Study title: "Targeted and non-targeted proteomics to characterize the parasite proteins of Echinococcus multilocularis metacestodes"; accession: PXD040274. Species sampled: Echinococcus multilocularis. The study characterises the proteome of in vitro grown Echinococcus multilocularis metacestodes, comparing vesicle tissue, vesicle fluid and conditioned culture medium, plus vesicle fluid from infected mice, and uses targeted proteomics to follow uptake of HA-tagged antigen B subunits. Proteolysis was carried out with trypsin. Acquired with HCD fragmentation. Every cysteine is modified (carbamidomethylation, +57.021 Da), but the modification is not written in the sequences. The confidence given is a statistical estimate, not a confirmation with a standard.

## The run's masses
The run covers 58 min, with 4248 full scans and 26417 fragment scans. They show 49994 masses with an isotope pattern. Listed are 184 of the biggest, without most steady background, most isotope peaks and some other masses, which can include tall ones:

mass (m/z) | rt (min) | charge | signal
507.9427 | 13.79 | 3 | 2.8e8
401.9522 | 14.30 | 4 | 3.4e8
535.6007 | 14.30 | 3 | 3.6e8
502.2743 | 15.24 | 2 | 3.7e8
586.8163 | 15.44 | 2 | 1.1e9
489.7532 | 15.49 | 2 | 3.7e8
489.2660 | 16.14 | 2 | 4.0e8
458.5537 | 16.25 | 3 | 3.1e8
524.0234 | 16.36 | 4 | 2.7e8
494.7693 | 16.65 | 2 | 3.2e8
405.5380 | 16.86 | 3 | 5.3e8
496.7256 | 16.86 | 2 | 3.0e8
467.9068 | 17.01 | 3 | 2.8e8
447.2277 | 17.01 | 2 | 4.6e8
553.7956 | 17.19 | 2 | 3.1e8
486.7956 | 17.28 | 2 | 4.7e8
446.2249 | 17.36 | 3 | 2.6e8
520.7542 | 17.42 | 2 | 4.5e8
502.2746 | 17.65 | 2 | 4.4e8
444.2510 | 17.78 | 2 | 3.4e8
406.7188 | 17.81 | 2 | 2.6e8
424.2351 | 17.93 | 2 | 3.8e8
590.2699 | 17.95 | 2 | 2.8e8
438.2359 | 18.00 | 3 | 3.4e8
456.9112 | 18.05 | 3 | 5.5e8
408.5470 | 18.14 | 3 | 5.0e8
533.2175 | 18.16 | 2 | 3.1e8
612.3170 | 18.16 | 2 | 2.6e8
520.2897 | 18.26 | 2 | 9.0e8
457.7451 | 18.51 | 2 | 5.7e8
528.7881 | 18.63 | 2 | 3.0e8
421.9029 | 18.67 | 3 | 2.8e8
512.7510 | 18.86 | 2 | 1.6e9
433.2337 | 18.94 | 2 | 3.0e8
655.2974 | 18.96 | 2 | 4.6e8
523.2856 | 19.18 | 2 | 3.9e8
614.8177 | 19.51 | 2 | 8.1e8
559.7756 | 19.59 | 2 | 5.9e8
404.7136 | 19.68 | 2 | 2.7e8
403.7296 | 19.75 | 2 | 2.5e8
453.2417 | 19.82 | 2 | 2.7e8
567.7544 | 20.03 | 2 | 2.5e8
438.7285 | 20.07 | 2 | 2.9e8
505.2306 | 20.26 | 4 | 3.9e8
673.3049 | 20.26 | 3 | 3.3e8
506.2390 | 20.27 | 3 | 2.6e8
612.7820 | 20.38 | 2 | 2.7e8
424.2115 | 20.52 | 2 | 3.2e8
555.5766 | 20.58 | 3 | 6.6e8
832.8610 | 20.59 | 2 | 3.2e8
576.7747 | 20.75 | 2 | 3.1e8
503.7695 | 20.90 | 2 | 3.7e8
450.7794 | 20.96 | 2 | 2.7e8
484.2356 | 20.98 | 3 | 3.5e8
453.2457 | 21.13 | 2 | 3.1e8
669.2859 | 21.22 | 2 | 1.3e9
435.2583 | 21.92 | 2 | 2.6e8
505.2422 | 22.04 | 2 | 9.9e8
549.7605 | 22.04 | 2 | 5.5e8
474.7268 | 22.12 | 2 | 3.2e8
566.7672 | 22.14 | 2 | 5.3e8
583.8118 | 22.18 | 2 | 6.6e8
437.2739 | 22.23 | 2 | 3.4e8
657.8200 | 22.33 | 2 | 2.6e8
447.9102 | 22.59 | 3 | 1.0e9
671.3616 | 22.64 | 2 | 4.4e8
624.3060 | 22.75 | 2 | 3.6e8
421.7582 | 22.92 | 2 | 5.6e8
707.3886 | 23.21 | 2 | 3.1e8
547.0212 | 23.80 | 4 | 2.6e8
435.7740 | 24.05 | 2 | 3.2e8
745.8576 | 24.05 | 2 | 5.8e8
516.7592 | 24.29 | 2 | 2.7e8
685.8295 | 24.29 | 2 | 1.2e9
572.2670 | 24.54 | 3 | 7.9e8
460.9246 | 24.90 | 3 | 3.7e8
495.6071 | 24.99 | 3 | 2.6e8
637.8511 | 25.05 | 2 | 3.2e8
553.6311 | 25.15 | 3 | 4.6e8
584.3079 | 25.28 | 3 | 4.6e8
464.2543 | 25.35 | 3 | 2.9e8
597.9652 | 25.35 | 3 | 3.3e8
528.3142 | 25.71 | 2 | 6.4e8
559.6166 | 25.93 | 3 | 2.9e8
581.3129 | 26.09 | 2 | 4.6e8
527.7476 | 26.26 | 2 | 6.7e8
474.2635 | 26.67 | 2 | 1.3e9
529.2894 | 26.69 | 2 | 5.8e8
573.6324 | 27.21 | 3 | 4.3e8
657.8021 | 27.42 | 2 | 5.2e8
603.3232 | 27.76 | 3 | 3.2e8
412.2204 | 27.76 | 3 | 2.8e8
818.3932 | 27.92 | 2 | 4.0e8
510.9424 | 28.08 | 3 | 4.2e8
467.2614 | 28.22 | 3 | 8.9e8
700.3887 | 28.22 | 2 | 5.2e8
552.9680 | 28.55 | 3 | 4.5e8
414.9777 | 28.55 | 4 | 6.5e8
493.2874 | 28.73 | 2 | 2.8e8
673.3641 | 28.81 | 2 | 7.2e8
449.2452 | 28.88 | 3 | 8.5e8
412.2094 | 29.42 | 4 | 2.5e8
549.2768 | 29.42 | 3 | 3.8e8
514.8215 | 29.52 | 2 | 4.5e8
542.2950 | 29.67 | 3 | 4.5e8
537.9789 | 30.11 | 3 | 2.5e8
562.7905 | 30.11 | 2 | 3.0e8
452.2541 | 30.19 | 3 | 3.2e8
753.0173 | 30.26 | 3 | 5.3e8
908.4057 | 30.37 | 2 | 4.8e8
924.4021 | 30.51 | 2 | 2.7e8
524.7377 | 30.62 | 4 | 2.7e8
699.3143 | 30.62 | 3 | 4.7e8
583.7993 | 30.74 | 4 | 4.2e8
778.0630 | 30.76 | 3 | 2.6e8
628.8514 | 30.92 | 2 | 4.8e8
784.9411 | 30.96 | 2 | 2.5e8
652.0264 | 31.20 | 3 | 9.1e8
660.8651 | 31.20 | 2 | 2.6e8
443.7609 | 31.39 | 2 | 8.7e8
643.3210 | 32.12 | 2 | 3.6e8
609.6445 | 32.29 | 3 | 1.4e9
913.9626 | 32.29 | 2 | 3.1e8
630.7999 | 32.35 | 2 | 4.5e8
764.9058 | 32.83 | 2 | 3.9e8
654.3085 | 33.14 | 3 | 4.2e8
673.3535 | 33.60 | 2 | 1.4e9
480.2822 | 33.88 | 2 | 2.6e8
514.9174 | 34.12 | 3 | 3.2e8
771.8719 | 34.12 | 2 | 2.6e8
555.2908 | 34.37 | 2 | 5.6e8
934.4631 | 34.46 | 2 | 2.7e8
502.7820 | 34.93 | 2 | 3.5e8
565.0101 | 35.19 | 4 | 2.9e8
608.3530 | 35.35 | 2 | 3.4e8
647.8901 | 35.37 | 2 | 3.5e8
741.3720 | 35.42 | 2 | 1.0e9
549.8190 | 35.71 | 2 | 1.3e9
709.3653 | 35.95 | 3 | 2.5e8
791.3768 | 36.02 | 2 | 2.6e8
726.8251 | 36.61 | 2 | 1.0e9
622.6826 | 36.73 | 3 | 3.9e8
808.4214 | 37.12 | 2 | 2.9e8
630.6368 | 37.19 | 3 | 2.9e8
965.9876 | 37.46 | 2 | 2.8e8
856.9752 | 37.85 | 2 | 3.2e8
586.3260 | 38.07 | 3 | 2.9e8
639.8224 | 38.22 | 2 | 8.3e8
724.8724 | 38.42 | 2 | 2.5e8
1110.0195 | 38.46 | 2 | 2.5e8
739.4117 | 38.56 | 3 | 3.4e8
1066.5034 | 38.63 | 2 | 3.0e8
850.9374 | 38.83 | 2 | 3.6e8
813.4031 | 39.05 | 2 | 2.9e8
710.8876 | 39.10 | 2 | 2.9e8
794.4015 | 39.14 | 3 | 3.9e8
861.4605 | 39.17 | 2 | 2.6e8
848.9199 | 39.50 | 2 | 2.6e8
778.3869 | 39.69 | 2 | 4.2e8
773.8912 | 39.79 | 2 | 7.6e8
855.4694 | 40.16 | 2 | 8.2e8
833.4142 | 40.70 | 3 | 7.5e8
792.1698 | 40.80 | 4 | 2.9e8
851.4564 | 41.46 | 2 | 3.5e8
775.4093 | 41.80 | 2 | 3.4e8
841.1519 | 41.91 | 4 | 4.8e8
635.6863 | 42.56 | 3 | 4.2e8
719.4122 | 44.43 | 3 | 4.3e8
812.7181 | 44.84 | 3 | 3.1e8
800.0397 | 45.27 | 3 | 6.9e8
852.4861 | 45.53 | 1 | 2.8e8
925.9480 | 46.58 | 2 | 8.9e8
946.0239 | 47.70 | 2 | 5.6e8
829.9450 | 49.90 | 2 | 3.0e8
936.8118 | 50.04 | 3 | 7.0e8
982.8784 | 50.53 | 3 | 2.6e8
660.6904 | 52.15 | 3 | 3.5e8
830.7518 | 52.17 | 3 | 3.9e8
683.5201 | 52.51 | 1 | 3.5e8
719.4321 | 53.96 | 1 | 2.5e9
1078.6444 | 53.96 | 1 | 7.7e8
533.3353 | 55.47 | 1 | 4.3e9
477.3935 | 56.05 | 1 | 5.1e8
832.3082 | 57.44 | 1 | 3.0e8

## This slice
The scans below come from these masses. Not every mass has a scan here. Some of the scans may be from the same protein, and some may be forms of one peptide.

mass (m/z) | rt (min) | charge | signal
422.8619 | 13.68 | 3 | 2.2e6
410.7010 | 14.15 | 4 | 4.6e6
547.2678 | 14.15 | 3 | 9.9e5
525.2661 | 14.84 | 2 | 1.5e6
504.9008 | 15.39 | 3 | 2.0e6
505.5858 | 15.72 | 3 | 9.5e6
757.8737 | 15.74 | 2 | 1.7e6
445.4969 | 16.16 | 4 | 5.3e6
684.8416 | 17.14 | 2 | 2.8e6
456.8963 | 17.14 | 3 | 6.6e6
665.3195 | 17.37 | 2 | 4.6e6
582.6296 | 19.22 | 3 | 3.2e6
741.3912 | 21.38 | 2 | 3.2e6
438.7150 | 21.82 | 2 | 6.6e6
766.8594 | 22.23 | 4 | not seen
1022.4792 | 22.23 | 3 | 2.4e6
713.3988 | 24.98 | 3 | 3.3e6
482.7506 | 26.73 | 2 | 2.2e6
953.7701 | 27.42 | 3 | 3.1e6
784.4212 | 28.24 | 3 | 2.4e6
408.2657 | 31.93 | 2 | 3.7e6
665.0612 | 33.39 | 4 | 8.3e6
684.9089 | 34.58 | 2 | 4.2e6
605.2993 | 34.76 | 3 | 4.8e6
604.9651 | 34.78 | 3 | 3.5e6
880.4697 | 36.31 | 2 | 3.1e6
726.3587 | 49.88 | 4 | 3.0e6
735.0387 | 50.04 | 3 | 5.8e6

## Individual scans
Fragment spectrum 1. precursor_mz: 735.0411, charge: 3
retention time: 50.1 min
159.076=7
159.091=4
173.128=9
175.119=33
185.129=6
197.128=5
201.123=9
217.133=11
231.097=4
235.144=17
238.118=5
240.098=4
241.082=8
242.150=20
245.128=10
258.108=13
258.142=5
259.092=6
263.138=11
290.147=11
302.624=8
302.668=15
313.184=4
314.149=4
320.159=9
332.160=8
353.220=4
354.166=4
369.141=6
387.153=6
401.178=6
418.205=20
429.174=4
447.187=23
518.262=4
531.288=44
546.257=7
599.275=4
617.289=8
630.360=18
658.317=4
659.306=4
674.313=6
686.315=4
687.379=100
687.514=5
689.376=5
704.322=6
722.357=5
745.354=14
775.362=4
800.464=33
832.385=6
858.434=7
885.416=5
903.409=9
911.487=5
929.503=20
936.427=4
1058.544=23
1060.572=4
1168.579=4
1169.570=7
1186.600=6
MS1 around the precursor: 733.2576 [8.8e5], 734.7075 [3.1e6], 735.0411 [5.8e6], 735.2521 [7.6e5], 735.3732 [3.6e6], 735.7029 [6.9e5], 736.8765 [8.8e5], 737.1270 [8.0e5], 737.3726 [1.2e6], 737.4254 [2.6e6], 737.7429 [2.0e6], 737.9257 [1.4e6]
Possible identities: unknown

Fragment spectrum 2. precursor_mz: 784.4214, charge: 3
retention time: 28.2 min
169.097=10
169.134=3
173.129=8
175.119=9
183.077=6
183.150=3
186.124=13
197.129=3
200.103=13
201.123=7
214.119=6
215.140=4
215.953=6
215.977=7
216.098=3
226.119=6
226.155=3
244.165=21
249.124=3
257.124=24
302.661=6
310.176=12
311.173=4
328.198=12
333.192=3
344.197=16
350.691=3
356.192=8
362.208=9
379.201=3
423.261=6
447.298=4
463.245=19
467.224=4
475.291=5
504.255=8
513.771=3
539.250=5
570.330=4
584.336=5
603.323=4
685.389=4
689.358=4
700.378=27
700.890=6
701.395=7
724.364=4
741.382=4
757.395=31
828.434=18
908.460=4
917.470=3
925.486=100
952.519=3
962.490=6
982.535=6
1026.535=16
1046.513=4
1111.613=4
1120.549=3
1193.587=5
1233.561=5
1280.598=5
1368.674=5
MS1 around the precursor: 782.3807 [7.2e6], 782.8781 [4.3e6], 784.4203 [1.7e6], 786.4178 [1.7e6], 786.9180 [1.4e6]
Possible identities:
- AANVQSGIKLENVTPAGPVSQNR as its M+1 isotope 0.99
Source protein: Expressed protein (EmuJ_000235800, A0A087W1M0)
Interpreted peaks:
175.119,y_1
504.255,y_4
603.323,y_5
700.378,y_6
350.691,y_6^2
757.395,y_7
379.201,y_7^2
828.434,y_8
925.486,y_9
463.245,y_9^2
1026.535,y_10
513.771,y_10^2
1368.674,y_13
257.124,b_3
356.192,b_4
741.382,b_8
1111.613,b_11
908.460,y_9-17
467.224,b_5-17
724.364,b_8-17
328.198,a_4
169.097,int(PA)
169.134,int(PV-28)
173.129,int(VT-28)
186.124,int(NV-28)
197.129,int(PV)
201.123,int(VT)
214.119,int(NV)
216.098,int(QS)
226.119,int(PAG)

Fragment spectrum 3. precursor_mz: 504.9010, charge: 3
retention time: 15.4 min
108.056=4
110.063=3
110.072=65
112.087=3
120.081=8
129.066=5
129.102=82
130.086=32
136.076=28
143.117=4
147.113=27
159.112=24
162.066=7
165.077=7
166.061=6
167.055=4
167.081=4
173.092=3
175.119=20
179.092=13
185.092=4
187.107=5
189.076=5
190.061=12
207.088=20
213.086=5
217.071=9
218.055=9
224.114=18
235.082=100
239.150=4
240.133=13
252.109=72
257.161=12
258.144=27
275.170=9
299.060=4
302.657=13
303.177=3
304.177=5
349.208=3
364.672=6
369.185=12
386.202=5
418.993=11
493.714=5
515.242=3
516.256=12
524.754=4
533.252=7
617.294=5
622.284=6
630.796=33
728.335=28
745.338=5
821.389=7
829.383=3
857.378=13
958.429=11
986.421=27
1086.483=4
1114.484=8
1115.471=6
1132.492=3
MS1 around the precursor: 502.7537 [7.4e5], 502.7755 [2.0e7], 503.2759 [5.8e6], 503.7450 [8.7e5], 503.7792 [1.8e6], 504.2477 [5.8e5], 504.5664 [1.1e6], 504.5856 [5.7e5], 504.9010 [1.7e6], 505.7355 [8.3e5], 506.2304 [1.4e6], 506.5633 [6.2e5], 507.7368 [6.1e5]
Possible identities:
- NHPDRFPDEEQK as its M+1 isotope 0.99
Source protein: DnaJ Hsp40 subfamily C member (EmuJ_000121600, A0A087VYZ2)
Interpreted peaks:
147.113,y_1
275.170,y_2
533.252,y_4
745.338,y_6
524.754,y_8^2
630.796,y_10^2
252.109,b_2
129.102,y_1-18
130.086,y_1-17
257.161,y_2-18
258.144,y_2-17
386.202,y_3-18
515.242,y_4-18
622.284,y_10-17^2
235.082,b_2-17
224.114,a_2
185.092,int(PD-28)
213.086,int(PD)
304.177,int(RF)
369.185,int(PDR)
516.256,int(PDRF)
728.335,int(PDRFPD)
110.072,Imm-H
112.087,Imm-R-17
120.081,Imm-F

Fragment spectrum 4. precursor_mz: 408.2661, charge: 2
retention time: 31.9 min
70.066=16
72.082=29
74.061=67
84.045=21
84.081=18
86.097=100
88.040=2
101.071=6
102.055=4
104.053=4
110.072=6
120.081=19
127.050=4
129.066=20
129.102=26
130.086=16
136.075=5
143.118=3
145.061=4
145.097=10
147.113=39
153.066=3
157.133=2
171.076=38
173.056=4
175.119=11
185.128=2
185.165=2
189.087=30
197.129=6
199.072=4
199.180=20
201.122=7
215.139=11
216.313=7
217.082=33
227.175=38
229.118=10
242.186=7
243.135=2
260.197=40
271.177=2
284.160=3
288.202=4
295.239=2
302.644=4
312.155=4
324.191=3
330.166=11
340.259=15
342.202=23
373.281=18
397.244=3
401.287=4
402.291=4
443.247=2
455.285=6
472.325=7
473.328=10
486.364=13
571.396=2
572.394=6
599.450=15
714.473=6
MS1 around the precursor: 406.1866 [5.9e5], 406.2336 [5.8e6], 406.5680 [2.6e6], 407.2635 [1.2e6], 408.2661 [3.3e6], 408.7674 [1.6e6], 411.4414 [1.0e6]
Possible identities:
- TDLLILK 0.95
Source protein: DnaJ Hsp40 subfamily C member (EmuJ_000121600, A0A087VYZ2)
Interpreted peaks:
147.113,y_1
260.197,y_2
373.281,y_3
486.364,y_4
599.450,y_5
714.473,y_6
217.082,b_2
330.166,b_3
443.247,b_4
129.102,y_1-18
130.086,y_1-17
242.186,y_2-18
199.072,b_2-18
312.155,b_3-18
74.061,a_1
189.087,a_2
199.180,int(LL-28)
201.122,int(DL-28)
227.175,int(LL)
229.118,int(DL)
340.259,int(LLI)
455.285,int(DLLI)
84.081,Imm-K-17
86.097,Imm-L/I
88.040,Imm-D
Likely co-fragmented peptide: ELVALLR, charge 2, m/z 407.26; its peaks: y_1 175.119, b_2 243.135, y_2 288.202, b_3 342.202, y_3 401.287, y_4 472.325, y_5 571.396

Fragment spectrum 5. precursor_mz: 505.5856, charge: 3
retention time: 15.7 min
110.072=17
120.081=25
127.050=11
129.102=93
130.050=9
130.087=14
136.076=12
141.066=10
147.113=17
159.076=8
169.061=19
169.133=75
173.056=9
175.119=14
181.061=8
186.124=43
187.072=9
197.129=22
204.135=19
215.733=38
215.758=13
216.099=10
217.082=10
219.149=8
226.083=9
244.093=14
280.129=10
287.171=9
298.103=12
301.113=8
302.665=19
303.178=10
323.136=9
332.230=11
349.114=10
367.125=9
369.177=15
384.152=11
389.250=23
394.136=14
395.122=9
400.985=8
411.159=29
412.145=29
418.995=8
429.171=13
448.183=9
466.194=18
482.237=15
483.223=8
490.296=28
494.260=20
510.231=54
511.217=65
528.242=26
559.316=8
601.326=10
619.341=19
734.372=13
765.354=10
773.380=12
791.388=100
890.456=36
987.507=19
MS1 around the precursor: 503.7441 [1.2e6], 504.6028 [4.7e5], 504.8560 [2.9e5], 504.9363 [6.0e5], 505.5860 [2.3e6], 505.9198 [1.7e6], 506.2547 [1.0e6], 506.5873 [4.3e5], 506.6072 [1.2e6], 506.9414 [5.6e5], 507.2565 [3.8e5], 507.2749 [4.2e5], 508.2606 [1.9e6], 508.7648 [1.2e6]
Possible identities:
- QGENVPVGDETGKGK 0.99
Source protein: Expressed protein (EmuJ_000235800, A0A087W1M0)
Interpreted peaks:
147.113,y_1
204.135,y_2
332.230,y_3
389.250,y_4
490.296,y_5
619.341,y_6
734.372,y_7
791.388,y_8
890.456,y_9
987.507,y_10
494.260,y_10^2
429.171,b_4
528.242,b_5
129.102,y_1-18
130.087,y_1-17
186.124,y_2-18
601.326,y_6-18
773.380,y_8-18
169.061,b_2-17
298.103,b_3-17
411.159,b_4-18
412.145,b_4-17
510.231,b_5-18
511.217,b_5-17
141.066,int(TG-18)
159.076,int(TG)
169.133,int(VP-28)
173.056,int(GD)
187.072,int(GE)
197.129,int(VP)
216.099,int(EN-28)
226.083,int(EN-18)
244.093,int(EN)
287.171,int(TGK)
301.113,int(GEN)
369.177,int(PVGD)

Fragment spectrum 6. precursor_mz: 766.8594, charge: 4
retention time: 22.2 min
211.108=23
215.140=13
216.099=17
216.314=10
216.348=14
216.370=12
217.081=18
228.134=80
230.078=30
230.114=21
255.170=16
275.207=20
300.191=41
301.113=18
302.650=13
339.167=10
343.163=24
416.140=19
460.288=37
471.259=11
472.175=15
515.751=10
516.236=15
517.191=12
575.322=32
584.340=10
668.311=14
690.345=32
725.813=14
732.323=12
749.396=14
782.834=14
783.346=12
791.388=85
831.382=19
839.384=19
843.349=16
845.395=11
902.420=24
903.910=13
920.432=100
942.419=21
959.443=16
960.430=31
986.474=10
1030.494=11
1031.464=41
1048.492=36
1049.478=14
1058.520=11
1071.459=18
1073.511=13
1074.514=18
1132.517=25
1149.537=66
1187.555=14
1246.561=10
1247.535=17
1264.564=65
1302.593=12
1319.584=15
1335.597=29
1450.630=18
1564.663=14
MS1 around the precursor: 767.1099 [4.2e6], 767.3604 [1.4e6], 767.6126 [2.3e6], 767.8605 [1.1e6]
Possible identities:
- SLVQSGDTEKNVELNDADTQETDDNAKK 0.99
Source protein: Oxalate:formate antiporter (A0A068Y8J1)
Interpreted peaks:
275.207,y_2
460.288,y_4
575.322,y_5
690.345,y_6
791.388,y_7
920.432,y_8
1048.492,y_9
1149.537,y_10
1264.564,y_11
1335.597,y_12
668.311,y_12^2
1450.630,y_13
725.813,y_13^2
1564.663,y_14
782.834,y_14^2
839.384,y_15^2
903.910,y_16^2
1074.514,y_19^2
300.191,b_3
902.420,y_8-18
1030.494,y_9-18
1031.464,y_9-17
515.751,y_9-18^2
516.236,y_9-17^2
1132.517,y_10-17
1246.561,y_11-18
1247.535,y_11-17
216.099,int(QS)
217.081,int(DT)
228.134,int(VQ)
230.078,int(ND)
230.114,int(TQ)
301.113,int(NDA)
343.163,int(NVE)
416.140,int(NDAD)
471.259,int(EKNV)

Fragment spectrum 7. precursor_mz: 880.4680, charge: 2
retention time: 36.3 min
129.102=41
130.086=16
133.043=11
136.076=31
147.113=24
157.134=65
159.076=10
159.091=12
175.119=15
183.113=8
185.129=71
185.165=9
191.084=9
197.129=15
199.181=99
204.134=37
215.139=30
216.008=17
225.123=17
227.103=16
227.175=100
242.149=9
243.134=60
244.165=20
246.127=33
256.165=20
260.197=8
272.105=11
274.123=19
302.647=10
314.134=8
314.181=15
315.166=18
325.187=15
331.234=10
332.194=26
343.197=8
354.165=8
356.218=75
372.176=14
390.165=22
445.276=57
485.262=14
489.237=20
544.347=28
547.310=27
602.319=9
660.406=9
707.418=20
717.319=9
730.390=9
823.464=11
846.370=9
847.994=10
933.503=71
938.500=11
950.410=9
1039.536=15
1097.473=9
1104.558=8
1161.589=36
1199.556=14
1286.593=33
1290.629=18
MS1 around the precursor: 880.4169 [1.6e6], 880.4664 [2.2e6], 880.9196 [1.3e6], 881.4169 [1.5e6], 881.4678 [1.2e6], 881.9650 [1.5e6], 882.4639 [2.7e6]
Possible identities:
- ILELEGGNPEYVLQGK as its M+1 isotope 0.99
Source protein: DnaJ Hsp40 subfamily C member (EmuJ_000121600, A0A087VYZ2)
Interpreted peaks:
147.113,y_1
204.134,y_2
332.194,y_3
445.276,y_4
544.347,y_5
933.503,y_8
1104.558,y_10
1161.589,y_11
1290.629,y_12
227.175,b_2
356.218,b_3
129.102,y_1-18
130.086,y_1-17
314.181,y_3-18
315.166,y_3-17
199.181,a_2
215.139,int(LE-28)
225.123,int(LE-18)
227.103,int(PE)
242.149,int(LQ)
243.134,int(LE)
354.165,int(ELE-18)
372.176,int(ELE)
390.165,int(PEY)
485.262,int(LELE)
489.237,int(PEYV)
602.319,int(PEYVL)
136.076,Imm-Y

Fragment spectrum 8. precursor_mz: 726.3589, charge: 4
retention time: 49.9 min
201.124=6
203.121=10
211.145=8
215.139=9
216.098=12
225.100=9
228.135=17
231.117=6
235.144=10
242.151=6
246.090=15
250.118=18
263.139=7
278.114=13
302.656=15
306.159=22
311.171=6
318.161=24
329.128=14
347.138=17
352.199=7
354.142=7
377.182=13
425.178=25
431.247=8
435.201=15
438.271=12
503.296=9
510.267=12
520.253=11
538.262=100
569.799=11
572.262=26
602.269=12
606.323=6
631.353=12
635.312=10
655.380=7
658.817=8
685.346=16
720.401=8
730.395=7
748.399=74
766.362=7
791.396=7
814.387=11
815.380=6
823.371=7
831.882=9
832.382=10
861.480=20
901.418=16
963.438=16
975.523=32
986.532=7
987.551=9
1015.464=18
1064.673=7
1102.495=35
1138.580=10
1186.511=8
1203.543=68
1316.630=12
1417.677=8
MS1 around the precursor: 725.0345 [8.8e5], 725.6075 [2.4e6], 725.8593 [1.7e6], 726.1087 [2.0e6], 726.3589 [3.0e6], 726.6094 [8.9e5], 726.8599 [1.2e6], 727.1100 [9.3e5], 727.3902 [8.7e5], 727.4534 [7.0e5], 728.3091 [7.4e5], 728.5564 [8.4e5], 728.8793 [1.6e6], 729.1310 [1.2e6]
Possible identities:
- HSEALPLLNYVMNTITSNSELHEMR as its M+3 isotope 0.98
Source protein: DnaJ Hsp40 subfamily C member (EmuJ_000121600, A0A087VYZ2)
Interpreted peaks:
306.159,y_2
435.201,y_3
572.262,y_4
685.346,y_5
814.387,y_6
901.418,y_7
1015.464,y_8
1102.495,y_9
1203.543,y_10
602.269,y_10^2
1316.630,y_11
658.817,y_11^2
1417.677,y_12
766.362,y_13^2
831.882,y_14^2
225.100,b_2
354.142,b_3
425.178,b_4
538.262,b_5
635.312,b_6
318.161,b_6^2
748.399,b_7
861.480,b_8
431.247,b_8^2
975.523,b_9
1138.580,b_10
569.799,b_10^2
1186.511,y_10-17
823.371,y_14-17^2
520.253,b_5-18
730.395,b_7-18
510.267,a_5
720.401,a_7
203.121,int(VM-28)
211.145,int(LP)
215.139,int(TI)
216.098,int(NT)
228.135,int(LN)
231.117,int(VM)
235.144,int(YV-28)
246.090,int(MN)
250.118,int(NY-28)
263.139,int(YV)
278.114,int(NY)
329.128,int(MNT-18)
347.138,int(MNT)
377.182,int(NYV)
438.271,int(PLLN)
832.382,y_14^2 isotope

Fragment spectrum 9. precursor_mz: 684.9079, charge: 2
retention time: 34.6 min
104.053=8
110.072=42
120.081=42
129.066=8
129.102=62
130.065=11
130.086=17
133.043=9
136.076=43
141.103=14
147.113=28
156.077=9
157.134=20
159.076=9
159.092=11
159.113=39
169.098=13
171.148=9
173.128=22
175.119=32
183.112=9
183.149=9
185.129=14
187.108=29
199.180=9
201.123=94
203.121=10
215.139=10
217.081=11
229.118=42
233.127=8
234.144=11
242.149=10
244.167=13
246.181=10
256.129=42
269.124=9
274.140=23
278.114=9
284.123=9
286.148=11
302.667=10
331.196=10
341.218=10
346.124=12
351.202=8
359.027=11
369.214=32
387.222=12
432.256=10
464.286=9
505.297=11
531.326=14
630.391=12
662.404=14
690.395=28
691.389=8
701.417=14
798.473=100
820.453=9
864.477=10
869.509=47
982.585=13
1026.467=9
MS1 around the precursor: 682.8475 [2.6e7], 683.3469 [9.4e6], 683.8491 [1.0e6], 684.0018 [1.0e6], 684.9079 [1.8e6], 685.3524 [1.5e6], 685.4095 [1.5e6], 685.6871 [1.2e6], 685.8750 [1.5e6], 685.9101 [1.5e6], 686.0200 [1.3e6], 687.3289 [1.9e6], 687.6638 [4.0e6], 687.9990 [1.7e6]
Possible identities:
- SVSLIAPPVGITSK 0.99
Source protein: Expressed protein (EmuJ_000235800, A0A087W1M0)
Interpreted peaks:
147.113,y_1
234.144,y_2
505.297,y_5
701.417,y_7
798.473,y_8
869.509,y_9
982.585,y_10
187.108,b_2
274.140,b_3
387.222,b_4
129.102,y_1-18
130.086,y_1-17
169.098,b_2-18
256.129,b_3-18
369.214,b_4-18
159.113,a_2
351.202,int(PPVG)
464.286,int(PPVGI)

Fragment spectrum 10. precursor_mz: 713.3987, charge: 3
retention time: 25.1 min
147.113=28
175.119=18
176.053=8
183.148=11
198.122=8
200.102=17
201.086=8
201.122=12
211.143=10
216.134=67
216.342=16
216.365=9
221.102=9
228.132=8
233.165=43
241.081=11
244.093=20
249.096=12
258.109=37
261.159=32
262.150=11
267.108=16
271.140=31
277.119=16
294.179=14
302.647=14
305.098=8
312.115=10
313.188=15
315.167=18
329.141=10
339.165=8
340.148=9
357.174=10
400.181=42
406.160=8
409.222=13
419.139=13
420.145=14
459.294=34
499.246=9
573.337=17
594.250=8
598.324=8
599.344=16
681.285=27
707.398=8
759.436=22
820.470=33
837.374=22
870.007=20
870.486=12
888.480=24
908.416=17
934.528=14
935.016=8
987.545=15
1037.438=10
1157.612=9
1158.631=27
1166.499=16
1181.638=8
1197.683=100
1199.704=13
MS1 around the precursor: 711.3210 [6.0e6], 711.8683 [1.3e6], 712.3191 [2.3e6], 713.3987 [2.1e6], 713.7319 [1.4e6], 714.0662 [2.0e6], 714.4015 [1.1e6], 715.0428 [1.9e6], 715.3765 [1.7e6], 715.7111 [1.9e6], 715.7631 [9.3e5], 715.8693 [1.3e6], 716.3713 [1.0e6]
Possible identities:
- AAQEVGGISKPLVESVNPSKK 0.99
Source protein: Expressed protein (EmuJ_000235800, A0A087W1M0)
Interpreted peaks:
147.113,y_1
459.294,y_4
573.337,y_5
759.436,y_7
888.480,y_8
987.545,y_9
1197.683,y_11
599.344,y_11^2
820.470,y_16^2
870.007,y_17^2
934.528,y_18^2
271.140,b_3
400.181,b_4
499.246,b_5
707.398,precursor-18^3
228.132,int(GGI)
313.188,int(SKP)
315.167,int(GGIS)
339.165,int(QEV-18)
357.174,int(QEV)

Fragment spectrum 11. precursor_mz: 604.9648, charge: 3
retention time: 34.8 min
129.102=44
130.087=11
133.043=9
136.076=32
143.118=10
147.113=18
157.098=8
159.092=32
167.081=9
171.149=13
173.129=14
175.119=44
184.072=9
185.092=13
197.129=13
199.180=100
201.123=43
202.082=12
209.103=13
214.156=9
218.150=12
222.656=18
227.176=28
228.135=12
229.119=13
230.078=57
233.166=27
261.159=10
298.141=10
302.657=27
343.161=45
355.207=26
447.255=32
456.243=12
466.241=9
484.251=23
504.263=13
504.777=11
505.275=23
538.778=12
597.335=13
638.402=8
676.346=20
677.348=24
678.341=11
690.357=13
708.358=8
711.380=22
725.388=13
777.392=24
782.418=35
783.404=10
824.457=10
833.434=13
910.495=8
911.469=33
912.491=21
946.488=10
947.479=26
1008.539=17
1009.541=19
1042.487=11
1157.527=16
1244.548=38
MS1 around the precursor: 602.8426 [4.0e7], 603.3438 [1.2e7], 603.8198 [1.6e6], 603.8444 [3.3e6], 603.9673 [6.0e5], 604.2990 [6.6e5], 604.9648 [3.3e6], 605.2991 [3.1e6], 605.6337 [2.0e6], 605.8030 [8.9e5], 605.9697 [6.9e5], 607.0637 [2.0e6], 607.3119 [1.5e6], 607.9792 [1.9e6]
Possible identities:
- LLNDISDMEANIEHAK 0.99
Source protein: DnaJ Hsp40 subfamily C member (EmuJ_000121600, A0A087VYZ2)
Interpreted peaks:
147.113,y_1
218.150,y_2
355.207,y_3
484.251,y_4
597.335,y_5
711.380,y_6
782.418,y_7
911.469,y_8
1042.487,y_9
1157.527,y_10
1244.548,y_11
227.176,b_2
456.243,b_4
129.102,y_1-18
130.087,y_1-17
201.123,y_2-17
466.241,y_4-18
199.180,a_2
343.161,int(LND)

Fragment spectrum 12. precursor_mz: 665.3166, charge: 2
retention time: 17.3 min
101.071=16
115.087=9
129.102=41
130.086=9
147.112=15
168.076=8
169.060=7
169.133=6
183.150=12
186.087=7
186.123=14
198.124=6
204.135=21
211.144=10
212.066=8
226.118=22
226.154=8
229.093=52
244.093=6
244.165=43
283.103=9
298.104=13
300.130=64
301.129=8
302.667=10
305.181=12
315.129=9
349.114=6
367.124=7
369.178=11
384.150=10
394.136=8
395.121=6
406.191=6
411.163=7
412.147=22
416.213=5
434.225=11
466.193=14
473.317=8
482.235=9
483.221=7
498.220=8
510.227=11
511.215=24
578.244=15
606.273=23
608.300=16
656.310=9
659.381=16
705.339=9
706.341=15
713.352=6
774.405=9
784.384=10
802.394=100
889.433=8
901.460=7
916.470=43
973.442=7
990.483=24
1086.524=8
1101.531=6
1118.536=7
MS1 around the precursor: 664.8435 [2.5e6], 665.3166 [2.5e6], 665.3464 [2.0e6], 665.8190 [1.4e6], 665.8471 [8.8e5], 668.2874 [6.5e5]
Against scan 5, the neutral mass is about 185.12 Da lighter. Recurring here: scan 5's y_1 and y_2. Shifted by that mass: that scan's y_5 to 305.181 (y_3 here), y_6 to 434.225 (y_4 here), y_8 to 606.273 (y_6 here), y_9 to 705.339 (y_7 here), y_10 to 802.394 (y_8 here).
Possible identities:
- QGENVPVGDETGK 0.99
Source protein: Expressed protein (EmuJ_000235800, A0A087W1M0)
Interpreted peaks:
147.112,y_1
204.135,y_2
305.181,y_3
434.225,y_4
606.273,y_6
705.339,y_7
802.394,y_8
901.460,y_9
186.087,b_2
315.129,b_3
129.102,y_1-18
130.086,y_1-17
186.123,y_2-18
416.213,y_4-18
784.384,y_8-18
168.076,b_2-18
169.060,b_2-17
298.104,b_3-17
411.163,b_4-18
412.147,b_4-17
510.227,b_5-18
511.215,b_5-17
101.071,a_1
656.310,precursor-18^2
369.178,int(PVGD)
498.220,int(PVGDE)

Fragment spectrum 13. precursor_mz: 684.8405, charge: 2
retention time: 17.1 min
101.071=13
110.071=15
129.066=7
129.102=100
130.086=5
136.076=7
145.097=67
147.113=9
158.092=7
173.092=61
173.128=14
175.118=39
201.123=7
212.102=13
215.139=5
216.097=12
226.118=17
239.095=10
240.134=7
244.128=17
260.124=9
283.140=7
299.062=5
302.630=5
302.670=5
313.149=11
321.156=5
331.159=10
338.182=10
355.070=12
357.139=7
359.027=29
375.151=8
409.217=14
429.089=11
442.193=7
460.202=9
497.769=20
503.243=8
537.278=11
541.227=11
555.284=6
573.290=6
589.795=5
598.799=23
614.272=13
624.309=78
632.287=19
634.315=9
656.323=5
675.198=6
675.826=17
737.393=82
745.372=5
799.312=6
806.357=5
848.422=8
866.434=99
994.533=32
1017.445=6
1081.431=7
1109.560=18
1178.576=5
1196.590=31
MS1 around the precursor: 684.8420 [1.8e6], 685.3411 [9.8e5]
Possible identities:
- TASDKEISQAYR 0.99
Source protein: DnaJ Hsp40 subfamily C member (EmuJ_000121600, A0A087VYZ2)
Interpreted peaks:
175.118,y_1
338.182,y_2
409.217,y_3
537.278,y_4
624.309,y_5
737.393,y_6
866.434,y_7
994.533,y_8
497.769,y_8^2
1109.560,y_9
555.284,y_9^2
1196.590,y_10
598.799,y_10^2
634.315,y_11^2
173.092,b_2
260.124,b_3
375.151,b_4
503.243,b_5
632.287,b_6
745.372,b_7
158.092,y_1-17
321.156,y_2-17
848.422,y_7-18
1178.576,y_10-18
589.795,y_10-18^2
357.139,b_4-18
614.272,b_6-18
145.097,a_2
173.128,int(IS-28)
201.123,int(IS)
216.097,int(SQ)
244.128,int(DK)
313.149,int(SDK-18)
331.159,int(SDK)
460.202,int(SDKE)
101.071,Imm-Q
136.076,Imm-Y

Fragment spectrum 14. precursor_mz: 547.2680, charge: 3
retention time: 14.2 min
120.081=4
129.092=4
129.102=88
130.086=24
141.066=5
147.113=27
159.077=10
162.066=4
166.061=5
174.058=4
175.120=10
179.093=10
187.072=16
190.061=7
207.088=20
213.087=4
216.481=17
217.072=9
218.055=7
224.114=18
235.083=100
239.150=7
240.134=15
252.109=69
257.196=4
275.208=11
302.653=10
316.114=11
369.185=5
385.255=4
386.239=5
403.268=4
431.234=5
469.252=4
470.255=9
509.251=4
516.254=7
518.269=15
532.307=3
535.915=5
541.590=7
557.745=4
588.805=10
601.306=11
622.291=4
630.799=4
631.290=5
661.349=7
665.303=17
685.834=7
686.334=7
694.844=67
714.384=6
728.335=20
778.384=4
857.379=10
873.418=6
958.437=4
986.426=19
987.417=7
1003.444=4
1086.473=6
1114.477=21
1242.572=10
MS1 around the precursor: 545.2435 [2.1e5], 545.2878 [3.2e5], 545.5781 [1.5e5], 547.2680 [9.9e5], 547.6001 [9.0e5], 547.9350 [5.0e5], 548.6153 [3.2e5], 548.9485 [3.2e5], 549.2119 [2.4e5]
Possible identities:
- NHPDRFPDEEQKK 0.99
Source protein: DnaJ Hsp40 subfamily C member (EmuJ_000121600, A0A087VYZ2)
Interpreted peaks:
147.113,y_1
275.208,y_2
403.268,y_3
532.307,y_4
661.349,y_5
873.418,y_7
588.805,y_9^2
694.844,y_11^2
509.251,y_12^3
252.109,b_2
129.102,y_1-18
130.086,y_1-17
257.196,y_2-18
385.255,y_3-18
386.239,y_3-17
685.834,y_11-18^2
686.334,y_11-17^2
235.083,b_2-17
224.114,a_2
541.590,precursor-17^3
213.087,int(PD)
369.185,int(PDR)
516.254,int(PDRF)
728.335,int(PDRFPD)
120.081,Imm-F

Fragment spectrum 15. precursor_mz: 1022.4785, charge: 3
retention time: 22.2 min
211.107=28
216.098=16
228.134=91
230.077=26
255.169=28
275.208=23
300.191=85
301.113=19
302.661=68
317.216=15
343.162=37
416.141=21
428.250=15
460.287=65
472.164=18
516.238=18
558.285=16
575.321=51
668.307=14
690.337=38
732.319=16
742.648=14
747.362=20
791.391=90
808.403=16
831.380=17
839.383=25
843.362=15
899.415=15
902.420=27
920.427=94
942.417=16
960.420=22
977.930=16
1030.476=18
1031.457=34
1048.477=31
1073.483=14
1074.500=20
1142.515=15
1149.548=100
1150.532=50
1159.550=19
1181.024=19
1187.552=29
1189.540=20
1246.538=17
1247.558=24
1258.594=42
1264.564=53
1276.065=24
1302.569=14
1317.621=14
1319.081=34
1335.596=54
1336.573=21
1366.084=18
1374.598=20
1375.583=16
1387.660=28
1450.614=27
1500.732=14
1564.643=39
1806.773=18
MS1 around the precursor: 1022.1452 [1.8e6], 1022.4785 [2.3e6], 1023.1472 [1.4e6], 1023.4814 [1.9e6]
Possible identities:
- SLVQSGDTEKNVELNDADTQETDDNAKK as its M+1 isotope 0.99
Source protein: Oxalate:formate antiporter (A0A068Y8J1)
Interpreted peaks:
275.208,y_2
460.287,y_4
575.321,y_5
690.337,y_6
791.391,y_7
920.427,y_8
1048.477,y_9
1149.548,y_10
1264.564,y_11
1335.596,y_12
668.307,y_12^2
1450.614,y_13
1564.643,y_14
839.383,y_15^2
1806.773,y_16
1074.500,y_19^2
1189.540,y_21^2
1319.081,y_24^2
300.191,b_3
428.250,b_4
1159.550,b_11
1387.660,b_13
1500.732,b_14
558.285,y_5-17
902.420,y_8-18
1030.476,y_9-18
1031.457,y_9-17
516.238,y_9-17^2
1246.538,y_11-18
1247.558,y_11-17
1181.024,y_21-17^2
1374.598,y_25-17^2
899.415,b_9-18
1142.515,b_11-17
216.098,int(QS)
228.134,int(VQ)
230.077,int(ND)
301.113,int(NDA)
343.162,int(NVE)
416.141,int(NDAD)

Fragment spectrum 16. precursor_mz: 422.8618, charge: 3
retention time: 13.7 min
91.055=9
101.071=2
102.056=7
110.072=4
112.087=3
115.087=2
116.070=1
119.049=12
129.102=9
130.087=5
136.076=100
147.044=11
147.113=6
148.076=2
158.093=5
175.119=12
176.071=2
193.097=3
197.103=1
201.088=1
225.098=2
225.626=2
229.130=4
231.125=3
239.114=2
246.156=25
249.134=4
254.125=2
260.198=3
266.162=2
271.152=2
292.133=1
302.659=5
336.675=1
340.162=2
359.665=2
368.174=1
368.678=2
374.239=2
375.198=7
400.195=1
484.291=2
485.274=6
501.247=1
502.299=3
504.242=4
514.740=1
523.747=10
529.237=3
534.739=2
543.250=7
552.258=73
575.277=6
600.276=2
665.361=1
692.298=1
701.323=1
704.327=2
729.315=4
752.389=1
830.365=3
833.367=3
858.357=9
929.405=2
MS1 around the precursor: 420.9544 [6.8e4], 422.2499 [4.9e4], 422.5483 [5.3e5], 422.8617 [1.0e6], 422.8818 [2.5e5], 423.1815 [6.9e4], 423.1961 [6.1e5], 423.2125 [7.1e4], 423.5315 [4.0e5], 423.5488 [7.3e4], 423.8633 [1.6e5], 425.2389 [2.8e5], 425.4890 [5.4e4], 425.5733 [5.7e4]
Possible identities:
- YGGREEAEEAR 0.99
Source protein: Btz domain-containing protein (EmuJ_001058520, A0A068YHT0)
Interpreted peaks:
175.119,y_1
246.156,y_2
375.198,y_3
504.242,y_4
575.277,y_5
704.327,y_6
833.367,y_7
523.747,y_9^2
552.258,y_10^2
692.298,b_6
158.093,y_1-17
229.130,y_2-17
514.740,y_9-18^2
543.250,y_10-18^2
193.097,a_2
201.088,int(EA)
271.152,int(GGR)
400.195,int(GGRE)
102.056,Imm-E
112.087,Imm-R-17
136.076,Imm-Y
Likely co-fragmented peptide: KHTM[Oxidation]SYQNLK, charge 3, m/z 422.55; its peaks: y_1 147.113, y_2 260.198, b_2 266.162, y_3 374.239, y_4 502.299, y_5 665.361, y_6 752.389

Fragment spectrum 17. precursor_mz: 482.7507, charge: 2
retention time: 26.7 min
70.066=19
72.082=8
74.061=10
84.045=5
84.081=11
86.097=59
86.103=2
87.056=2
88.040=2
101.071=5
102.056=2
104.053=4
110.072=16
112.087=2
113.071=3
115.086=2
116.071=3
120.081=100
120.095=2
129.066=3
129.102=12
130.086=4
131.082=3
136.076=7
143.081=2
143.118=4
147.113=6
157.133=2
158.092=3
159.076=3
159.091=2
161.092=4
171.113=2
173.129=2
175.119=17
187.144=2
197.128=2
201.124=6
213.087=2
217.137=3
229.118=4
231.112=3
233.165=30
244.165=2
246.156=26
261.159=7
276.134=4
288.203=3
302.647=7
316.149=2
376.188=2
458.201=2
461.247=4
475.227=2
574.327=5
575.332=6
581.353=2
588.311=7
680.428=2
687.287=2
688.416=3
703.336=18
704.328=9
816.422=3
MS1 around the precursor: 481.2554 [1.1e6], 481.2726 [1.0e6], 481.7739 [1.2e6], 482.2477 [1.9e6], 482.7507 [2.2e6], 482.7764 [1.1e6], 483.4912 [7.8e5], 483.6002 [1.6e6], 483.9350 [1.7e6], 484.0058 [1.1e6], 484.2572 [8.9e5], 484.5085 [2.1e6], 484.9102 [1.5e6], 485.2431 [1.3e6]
Possible identities:
- FLDINDAR as its M+1 isotope 0.99
Source protein: DnaJ Hsp40 subfamily C member (EmuJ_000121600, A0A087VYZ2)
Interpreted peaks:
175.119,y_1
246.156,y_2
475.227,y_4
588.311,y_5
703.336,y_6
816.422,y_7
261.159,b_2
376.188,b_3
158.092,y_1-17
458.201,y_4-17
233.165,a_2
201.124,int(LD-28)
229.118,int(LD)
86.097,Imm-L/I
87.056,Imm-N
88.040,Imm-D
112.087,Imm-R-17
120.081,Imm-F

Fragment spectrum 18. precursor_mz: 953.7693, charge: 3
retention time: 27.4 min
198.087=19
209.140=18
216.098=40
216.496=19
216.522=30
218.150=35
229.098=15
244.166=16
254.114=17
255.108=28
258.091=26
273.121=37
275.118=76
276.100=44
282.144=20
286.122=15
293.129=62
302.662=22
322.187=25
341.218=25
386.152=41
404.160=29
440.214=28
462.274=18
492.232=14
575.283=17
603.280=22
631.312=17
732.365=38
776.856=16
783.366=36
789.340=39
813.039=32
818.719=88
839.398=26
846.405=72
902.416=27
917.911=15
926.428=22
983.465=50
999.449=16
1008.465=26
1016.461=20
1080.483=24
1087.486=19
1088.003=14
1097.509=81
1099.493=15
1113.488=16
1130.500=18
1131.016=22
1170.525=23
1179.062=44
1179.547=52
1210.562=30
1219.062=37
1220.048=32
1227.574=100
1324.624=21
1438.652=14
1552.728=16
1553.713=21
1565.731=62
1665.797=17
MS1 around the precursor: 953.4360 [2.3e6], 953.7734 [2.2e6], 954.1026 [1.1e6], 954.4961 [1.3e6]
Possible identities:
- MGSQPPSSAYGEINNNINHNTNNLDR as its M+2 isotope 0.99
Source protein: Btz domain-containing protein (EmuJ_001058520, A0A068YHT0)
Interpreted peaks:
631.312,y_5
732.365,y_6
846.405,y_7
983.465,y_8
492.232,y_8^2
1097.509,y_9
1210.562,y_10
1324.624,y_11
1438.652,y_12
1552.728,y_13
776.856,y_13^2
1665.797,y_14
926.428,y_16^2
1130.500,y_20^2
1179.062,y_21^2
1227.574,y_22^2
276.100,b_3
404.160,b_4
273.121,y_2-17
1080.483,y_9-17
917.911,y_16-17^2
999.449,y_17-17^2
1170.525,y_21-17^2
1219.062,y_22-17^2
258.091,b_3-18
386.152,b_4-18
198.087,int(SQ-18)
216.098,int(SQ)
282.144,int(PPS)
440.214,int(PPSSA)

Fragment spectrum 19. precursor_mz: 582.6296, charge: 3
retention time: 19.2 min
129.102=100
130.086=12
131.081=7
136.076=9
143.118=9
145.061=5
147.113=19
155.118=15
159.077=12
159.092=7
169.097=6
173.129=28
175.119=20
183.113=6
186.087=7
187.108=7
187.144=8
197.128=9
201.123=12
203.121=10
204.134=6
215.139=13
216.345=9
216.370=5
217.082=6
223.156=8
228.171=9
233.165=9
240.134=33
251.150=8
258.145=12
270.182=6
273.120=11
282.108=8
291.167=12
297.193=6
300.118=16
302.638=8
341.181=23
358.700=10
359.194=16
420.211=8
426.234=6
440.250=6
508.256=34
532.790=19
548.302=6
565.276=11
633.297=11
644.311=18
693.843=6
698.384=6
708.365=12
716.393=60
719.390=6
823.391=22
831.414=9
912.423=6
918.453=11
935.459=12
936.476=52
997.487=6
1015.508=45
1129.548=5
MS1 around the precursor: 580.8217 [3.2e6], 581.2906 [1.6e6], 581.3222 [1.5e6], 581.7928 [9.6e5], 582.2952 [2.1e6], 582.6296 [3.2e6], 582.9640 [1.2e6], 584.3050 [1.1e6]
Possible identities:
- GSLTVSANPSDPAKESGK as its M+1 isotope 0.99
Source protein: Expressed protein (EmuJ_000235800, A0A087W1M0)
Interpreted peaks:
147.113,y_1
204.134,y_2
291.167,y_3
420.211,y_4
548.302,y_5
716.393,y_7
358.700,y_7^2
831.414,y_8
918.453,y_9
1015.508,y_10
508.256,y_10^2
1129.548,y_11
565.276,y_11^2
644.311,y_13^2
693.843,y_14^2
145.061,b_2
258.145,b_3
359.194,b_4
129.102,y_1-18
130.086,y_1-17
187.108,y_2-17
698.384,y_7-18
997.487,y_10-18
240.134,b_3-18
341.181,b_4-18
440.250,b_5-18
131.081,int(SA-28)
159.077,int(SA)
169.097,int(PA)
173.129,int(SL-28)
183.113,int(SL-18)
186.087,int(AN)
187.144,int(LT-28)
197.128,int(LT-18)
201.123,int(SL)
215.139,int(LT)
217.082,int(ES)
273.120,int(SAN)
282.108,int(PSD-18)
297.193,int(PAK)
300.118,int(PSD)
426.234,int(PAKE)

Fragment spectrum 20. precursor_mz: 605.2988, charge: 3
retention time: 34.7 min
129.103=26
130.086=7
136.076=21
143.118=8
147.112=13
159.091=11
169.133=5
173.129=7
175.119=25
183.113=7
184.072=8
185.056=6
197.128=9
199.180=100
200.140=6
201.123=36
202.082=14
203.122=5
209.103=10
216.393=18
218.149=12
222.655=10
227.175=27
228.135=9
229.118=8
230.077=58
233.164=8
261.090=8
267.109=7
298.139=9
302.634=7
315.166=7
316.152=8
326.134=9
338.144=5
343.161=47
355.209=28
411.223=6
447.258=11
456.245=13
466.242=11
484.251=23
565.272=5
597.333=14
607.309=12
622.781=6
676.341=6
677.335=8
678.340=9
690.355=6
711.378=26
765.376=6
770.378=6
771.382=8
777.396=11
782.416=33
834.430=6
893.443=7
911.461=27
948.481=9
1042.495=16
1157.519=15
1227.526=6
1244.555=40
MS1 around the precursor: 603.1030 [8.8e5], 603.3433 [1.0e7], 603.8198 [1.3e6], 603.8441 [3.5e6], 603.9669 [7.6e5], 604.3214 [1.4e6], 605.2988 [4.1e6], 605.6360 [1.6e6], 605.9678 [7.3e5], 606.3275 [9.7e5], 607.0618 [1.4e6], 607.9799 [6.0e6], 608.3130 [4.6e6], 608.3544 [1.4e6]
Possible identities:
- LLNDISDMEANIEHAK as its M+1 isotope 0.99
Source protein: DnaJ Hsp40 subfamily C member (EmuJ_000121600, A0A087VYZ2)
Interpreted peaks:
147.112,y_1
218.149,y_2
355.209,y_3
484.251,y_4
597.333,y_5
711.378,y_6
782.416,y_7
911.461,y_8
1042.495,y_9
1157.519,y_10
1244.555,y_11
622.781,y_11^2
227.175,b_2
456.245,b_4
771.382,b_7
129.103,y_1-18
130.086,y_1-17
200.140,y_2-18
201.123,y_2-17
466.242,y_4-18
893.443,y_8-18
1227.526,y_11-17
199.180,a_2
202.082,int(ND-28)
209.103,int(HA)
228.135,int(LN)
229.118,int(DI)
230.077,int(ND)
261.090,int(ME)
267.109,int(EH)
298.139,int(DIS-18)
316.152,int(DIS)
338.144,int(EHA)
343.161,int(LND)

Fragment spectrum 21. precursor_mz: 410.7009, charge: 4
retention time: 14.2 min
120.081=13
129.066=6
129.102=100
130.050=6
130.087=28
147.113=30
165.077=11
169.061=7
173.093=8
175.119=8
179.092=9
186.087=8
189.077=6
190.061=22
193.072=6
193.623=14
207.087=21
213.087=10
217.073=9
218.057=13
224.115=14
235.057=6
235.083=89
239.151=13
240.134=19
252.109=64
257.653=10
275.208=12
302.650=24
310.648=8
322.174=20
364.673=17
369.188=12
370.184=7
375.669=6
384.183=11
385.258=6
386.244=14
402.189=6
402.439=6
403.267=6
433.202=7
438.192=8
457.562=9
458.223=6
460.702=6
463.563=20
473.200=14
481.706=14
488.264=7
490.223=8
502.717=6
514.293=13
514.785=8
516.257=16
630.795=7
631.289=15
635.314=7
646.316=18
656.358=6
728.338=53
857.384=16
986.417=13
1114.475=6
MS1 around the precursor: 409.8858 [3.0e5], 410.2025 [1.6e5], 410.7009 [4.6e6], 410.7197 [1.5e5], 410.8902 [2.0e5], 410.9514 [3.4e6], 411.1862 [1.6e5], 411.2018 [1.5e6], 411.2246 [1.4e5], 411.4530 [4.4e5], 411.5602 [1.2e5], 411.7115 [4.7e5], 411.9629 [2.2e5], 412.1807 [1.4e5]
The same neutral mass as scan 14, at another charge and at about the same time. Shared peaks include that scan's b_2, y_1, y_2 and y_3.
Possible identities:
- NHPDRFPDEEQKK 0.99
Source protein: DnaJ Hsp40 subfamily C member (EmuJ_000121600, A0A087VYZ2)
Interpreted peaks:
147.113,y_1
275.208,y_2
403.267,y_3
646.316,y_10^2
463.563,y_11^3
252.109,b_2
310.648,b_5^2
384.183,b_6^2
490.223,b_8^2
129.102,y_1-18
130.087,y_1-17
385.258,y_3-18
386.244,y_3-17
193.623,y_3-17^2
514.293,y_4-18
257.653,y_4-18^2
322.174,y_5-18^2
235.083,b_2-17
375.669,b_6-17^2
481.706,b_8-17^2
224.115,a_2
213.087,int(PD)
369.188,int(PDR)
516.257,int(PDRF)
728.338,int(PDRFPD)
120.081,Imm-F

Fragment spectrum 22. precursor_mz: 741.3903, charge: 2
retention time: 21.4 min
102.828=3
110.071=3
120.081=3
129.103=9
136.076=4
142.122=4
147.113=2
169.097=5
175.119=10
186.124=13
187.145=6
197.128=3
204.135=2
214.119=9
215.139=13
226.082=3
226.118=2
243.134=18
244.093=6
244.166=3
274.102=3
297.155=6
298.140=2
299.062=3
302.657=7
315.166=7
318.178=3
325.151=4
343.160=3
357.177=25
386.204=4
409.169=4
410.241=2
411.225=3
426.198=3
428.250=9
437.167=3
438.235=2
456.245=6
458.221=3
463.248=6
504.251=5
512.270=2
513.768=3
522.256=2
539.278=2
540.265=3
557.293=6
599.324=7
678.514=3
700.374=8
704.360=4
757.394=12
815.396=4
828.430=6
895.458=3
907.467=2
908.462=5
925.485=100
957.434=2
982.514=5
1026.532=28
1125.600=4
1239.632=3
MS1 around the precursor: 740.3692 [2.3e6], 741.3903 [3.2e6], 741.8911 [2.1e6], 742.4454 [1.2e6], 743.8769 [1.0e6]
Possible identities:
- LENVTPAGPVSQNR 0.99
Source protein: Expressed protein (EmuJ_000235800, A0A087W1M0)
Interpreted peaks:
175.119,y_1
504.251,y_4
700.374,y_6
757.394,y_7
828.430,y_8
925.485,y_9
463.248,y_9^2
1026.532,y_10
513.768,y_10^2
1125.600,y_11
1239.632,y_12
243.134,b_2
357.177,b_3
456.245,b_4
557.293,b_5
907.467,y_9-18
908.462,y_9-17
438.235,b_4-18
539.278,b_5-18
540.265,b_5-17
215.139,a_2
428.250,a_4
169.097,int(PA)
186.124,int(NV-28)
197.128,int(PV)
214.119,int(NV)
226.082,int(EN-18)
226.118,int(PAG)
244.093,int(EN)
297.155,int(NVT-18)
315.166,int(NVT)
325.151,int(ENV-18)
343.160,int(ENV)

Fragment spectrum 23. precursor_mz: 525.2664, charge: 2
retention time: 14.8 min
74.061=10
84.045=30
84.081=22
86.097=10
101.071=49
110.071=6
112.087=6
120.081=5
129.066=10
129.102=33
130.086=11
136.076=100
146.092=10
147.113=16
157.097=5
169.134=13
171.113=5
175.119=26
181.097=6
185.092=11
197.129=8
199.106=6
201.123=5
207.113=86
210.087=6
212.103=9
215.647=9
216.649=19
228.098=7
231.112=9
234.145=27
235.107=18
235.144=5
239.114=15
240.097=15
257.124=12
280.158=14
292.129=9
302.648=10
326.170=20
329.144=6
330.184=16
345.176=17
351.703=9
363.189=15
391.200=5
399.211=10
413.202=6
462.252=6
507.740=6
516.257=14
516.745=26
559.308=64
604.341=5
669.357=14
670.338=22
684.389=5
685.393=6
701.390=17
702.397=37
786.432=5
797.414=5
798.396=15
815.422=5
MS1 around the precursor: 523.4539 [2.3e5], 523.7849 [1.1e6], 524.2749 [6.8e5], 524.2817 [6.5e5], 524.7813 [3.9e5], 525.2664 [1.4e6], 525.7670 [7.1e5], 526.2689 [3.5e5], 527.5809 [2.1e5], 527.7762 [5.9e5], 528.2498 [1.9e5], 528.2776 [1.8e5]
Possible identities: no confident match

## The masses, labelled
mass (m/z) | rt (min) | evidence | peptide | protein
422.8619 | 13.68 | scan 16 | YGGREEAEEAR | Btz domain-containing protein (A0A068YHT0)
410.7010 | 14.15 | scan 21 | NHPDRFPDEEQKK | DnaJ Hsp40 subfamily C member (A0A087VYZ2)
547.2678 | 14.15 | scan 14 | NHPDRFPDEEQKK | DnaJ Hsp40 subfamily C member (A0A087VYZ2)
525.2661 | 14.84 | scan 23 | not assigned | -
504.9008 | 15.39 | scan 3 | NHPDRFPDEEQK as its M+1 isotope | DnaJ Hsp40 subfamily C member (A0A087VYZ2)
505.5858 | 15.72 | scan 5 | QGENVPVGDETGKGK | Expressed protein (A0A087W1M0)
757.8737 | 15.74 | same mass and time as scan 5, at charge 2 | QGENVPVGDETGKGK | Expressed protein (A0A087W1M0)
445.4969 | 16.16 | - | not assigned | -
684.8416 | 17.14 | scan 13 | TASDKEISQAYR | DnaJ Hsp40 subfamily C member (A0A087VYZ2)
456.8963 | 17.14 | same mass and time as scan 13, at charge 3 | TASDKEISQAYR | DnaJ Hsp40 subfamily C member (A0A087VYZ2)
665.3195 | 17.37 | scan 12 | QGENVPVGDETGK | Expressed protein (A0A087W1M0)
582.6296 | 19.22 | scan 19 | GSLTVSANPSDPAKESGK as its M+1 isotope | Expressed protein (A0A087W1M0)
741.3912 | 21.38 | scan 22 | LENVTPAGPVSQNR | Expressed protein (A0A087W1M0)
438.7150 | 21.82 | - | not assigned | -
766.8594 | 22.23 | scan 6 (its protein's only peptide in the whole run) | SLVQSGDTEKNVELNDADTQETDDNAKK | Oxalate:formate antiporter (A0A068Y8J1) (rests on one peptide)
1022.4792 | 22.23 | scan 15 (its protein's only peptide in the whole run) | SLVQSGDTEKNVELNDADTQETDDNAKK as its M+1 isotope | Oxalate:formate antiporter (A0A068Y8J1) (rests on one peptide)
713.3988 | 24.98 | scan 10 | AAQEVGGISKPLVESVNPSKK | Expressed protein (A0A087W1M0)
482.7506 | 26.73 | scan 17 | FLDINDAR as its M+1 isotope | DnaJ Hsp40 subfamily C member (A0A087VYZ2)
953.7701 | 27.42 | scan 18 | MGSQPPSSAYGEINNNINHNTNNLDR as its M+2 isotope | Btz domain-containing protein (A0A068YHT0)
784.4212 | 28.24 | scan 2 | AANVQSGIKLENVTPAGPVSQNR as its M+1 isotope | Expressed protein (A0A087W1M0)
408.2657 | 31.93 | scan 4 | TDLLILK | DnaJ Hsp40 subfamily C member (A0A087VYZ2)
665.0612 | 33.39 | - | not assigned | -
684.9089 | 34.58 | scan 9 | SVSLIAPPVGITSK | Expressed protein (A0A087W1M0)
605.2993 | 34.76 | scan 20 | LLNDISDMEANIEHAK as its M+1 isotope | DnaJ Hsp40 subfamily C member (A0A087VYZ2)
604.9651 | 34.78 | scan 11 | LLNDISDMEANIEHAK | DnaJ Hsp40 subfamily C member (A0A087VYZ2)
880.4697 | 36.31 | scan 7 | ILELEGGNPEYVLQGK as its M+1 isotope | DnaJ Hsp40 subfamily C member (A0A087VYZ2)
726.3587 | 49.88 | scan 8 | HSEALPLLNYVMNTITSNSELHEMR as its M+3 isotope | DnaJ Hsp40 subfamily C member (A0A087VYZ2)
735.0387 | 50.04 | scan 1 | not assigned | -

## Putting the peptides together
- Scans 2, 5, 9, 10, 12, 19 and 22: 7 peptides of Expressed protein (EmuJ_000235800, A0A087W1M0). These scans cover residues 64-77, 87-109, 113-127, 151-168 and 179-199 of its 310 residues.
- Scans 3, 4, 7, 8, 11, 13, 14, 17, 20 and 21: 8 peptides of DnaJ Hsp40 subfamily C member (EmuJ_000121600, A0A087VYZ2). These scans cover residues 121-127, 136-151, 159-183, 283-298, 392-403, 409-421 and 427-434 of its 504 residues.
- Scans 16 and 18: 2 peptides of Btz domain-containing protein (EmuJ_001058520, A0A068YHT0). These scans cover residues 324-349 and 451-461 of its 500 residues.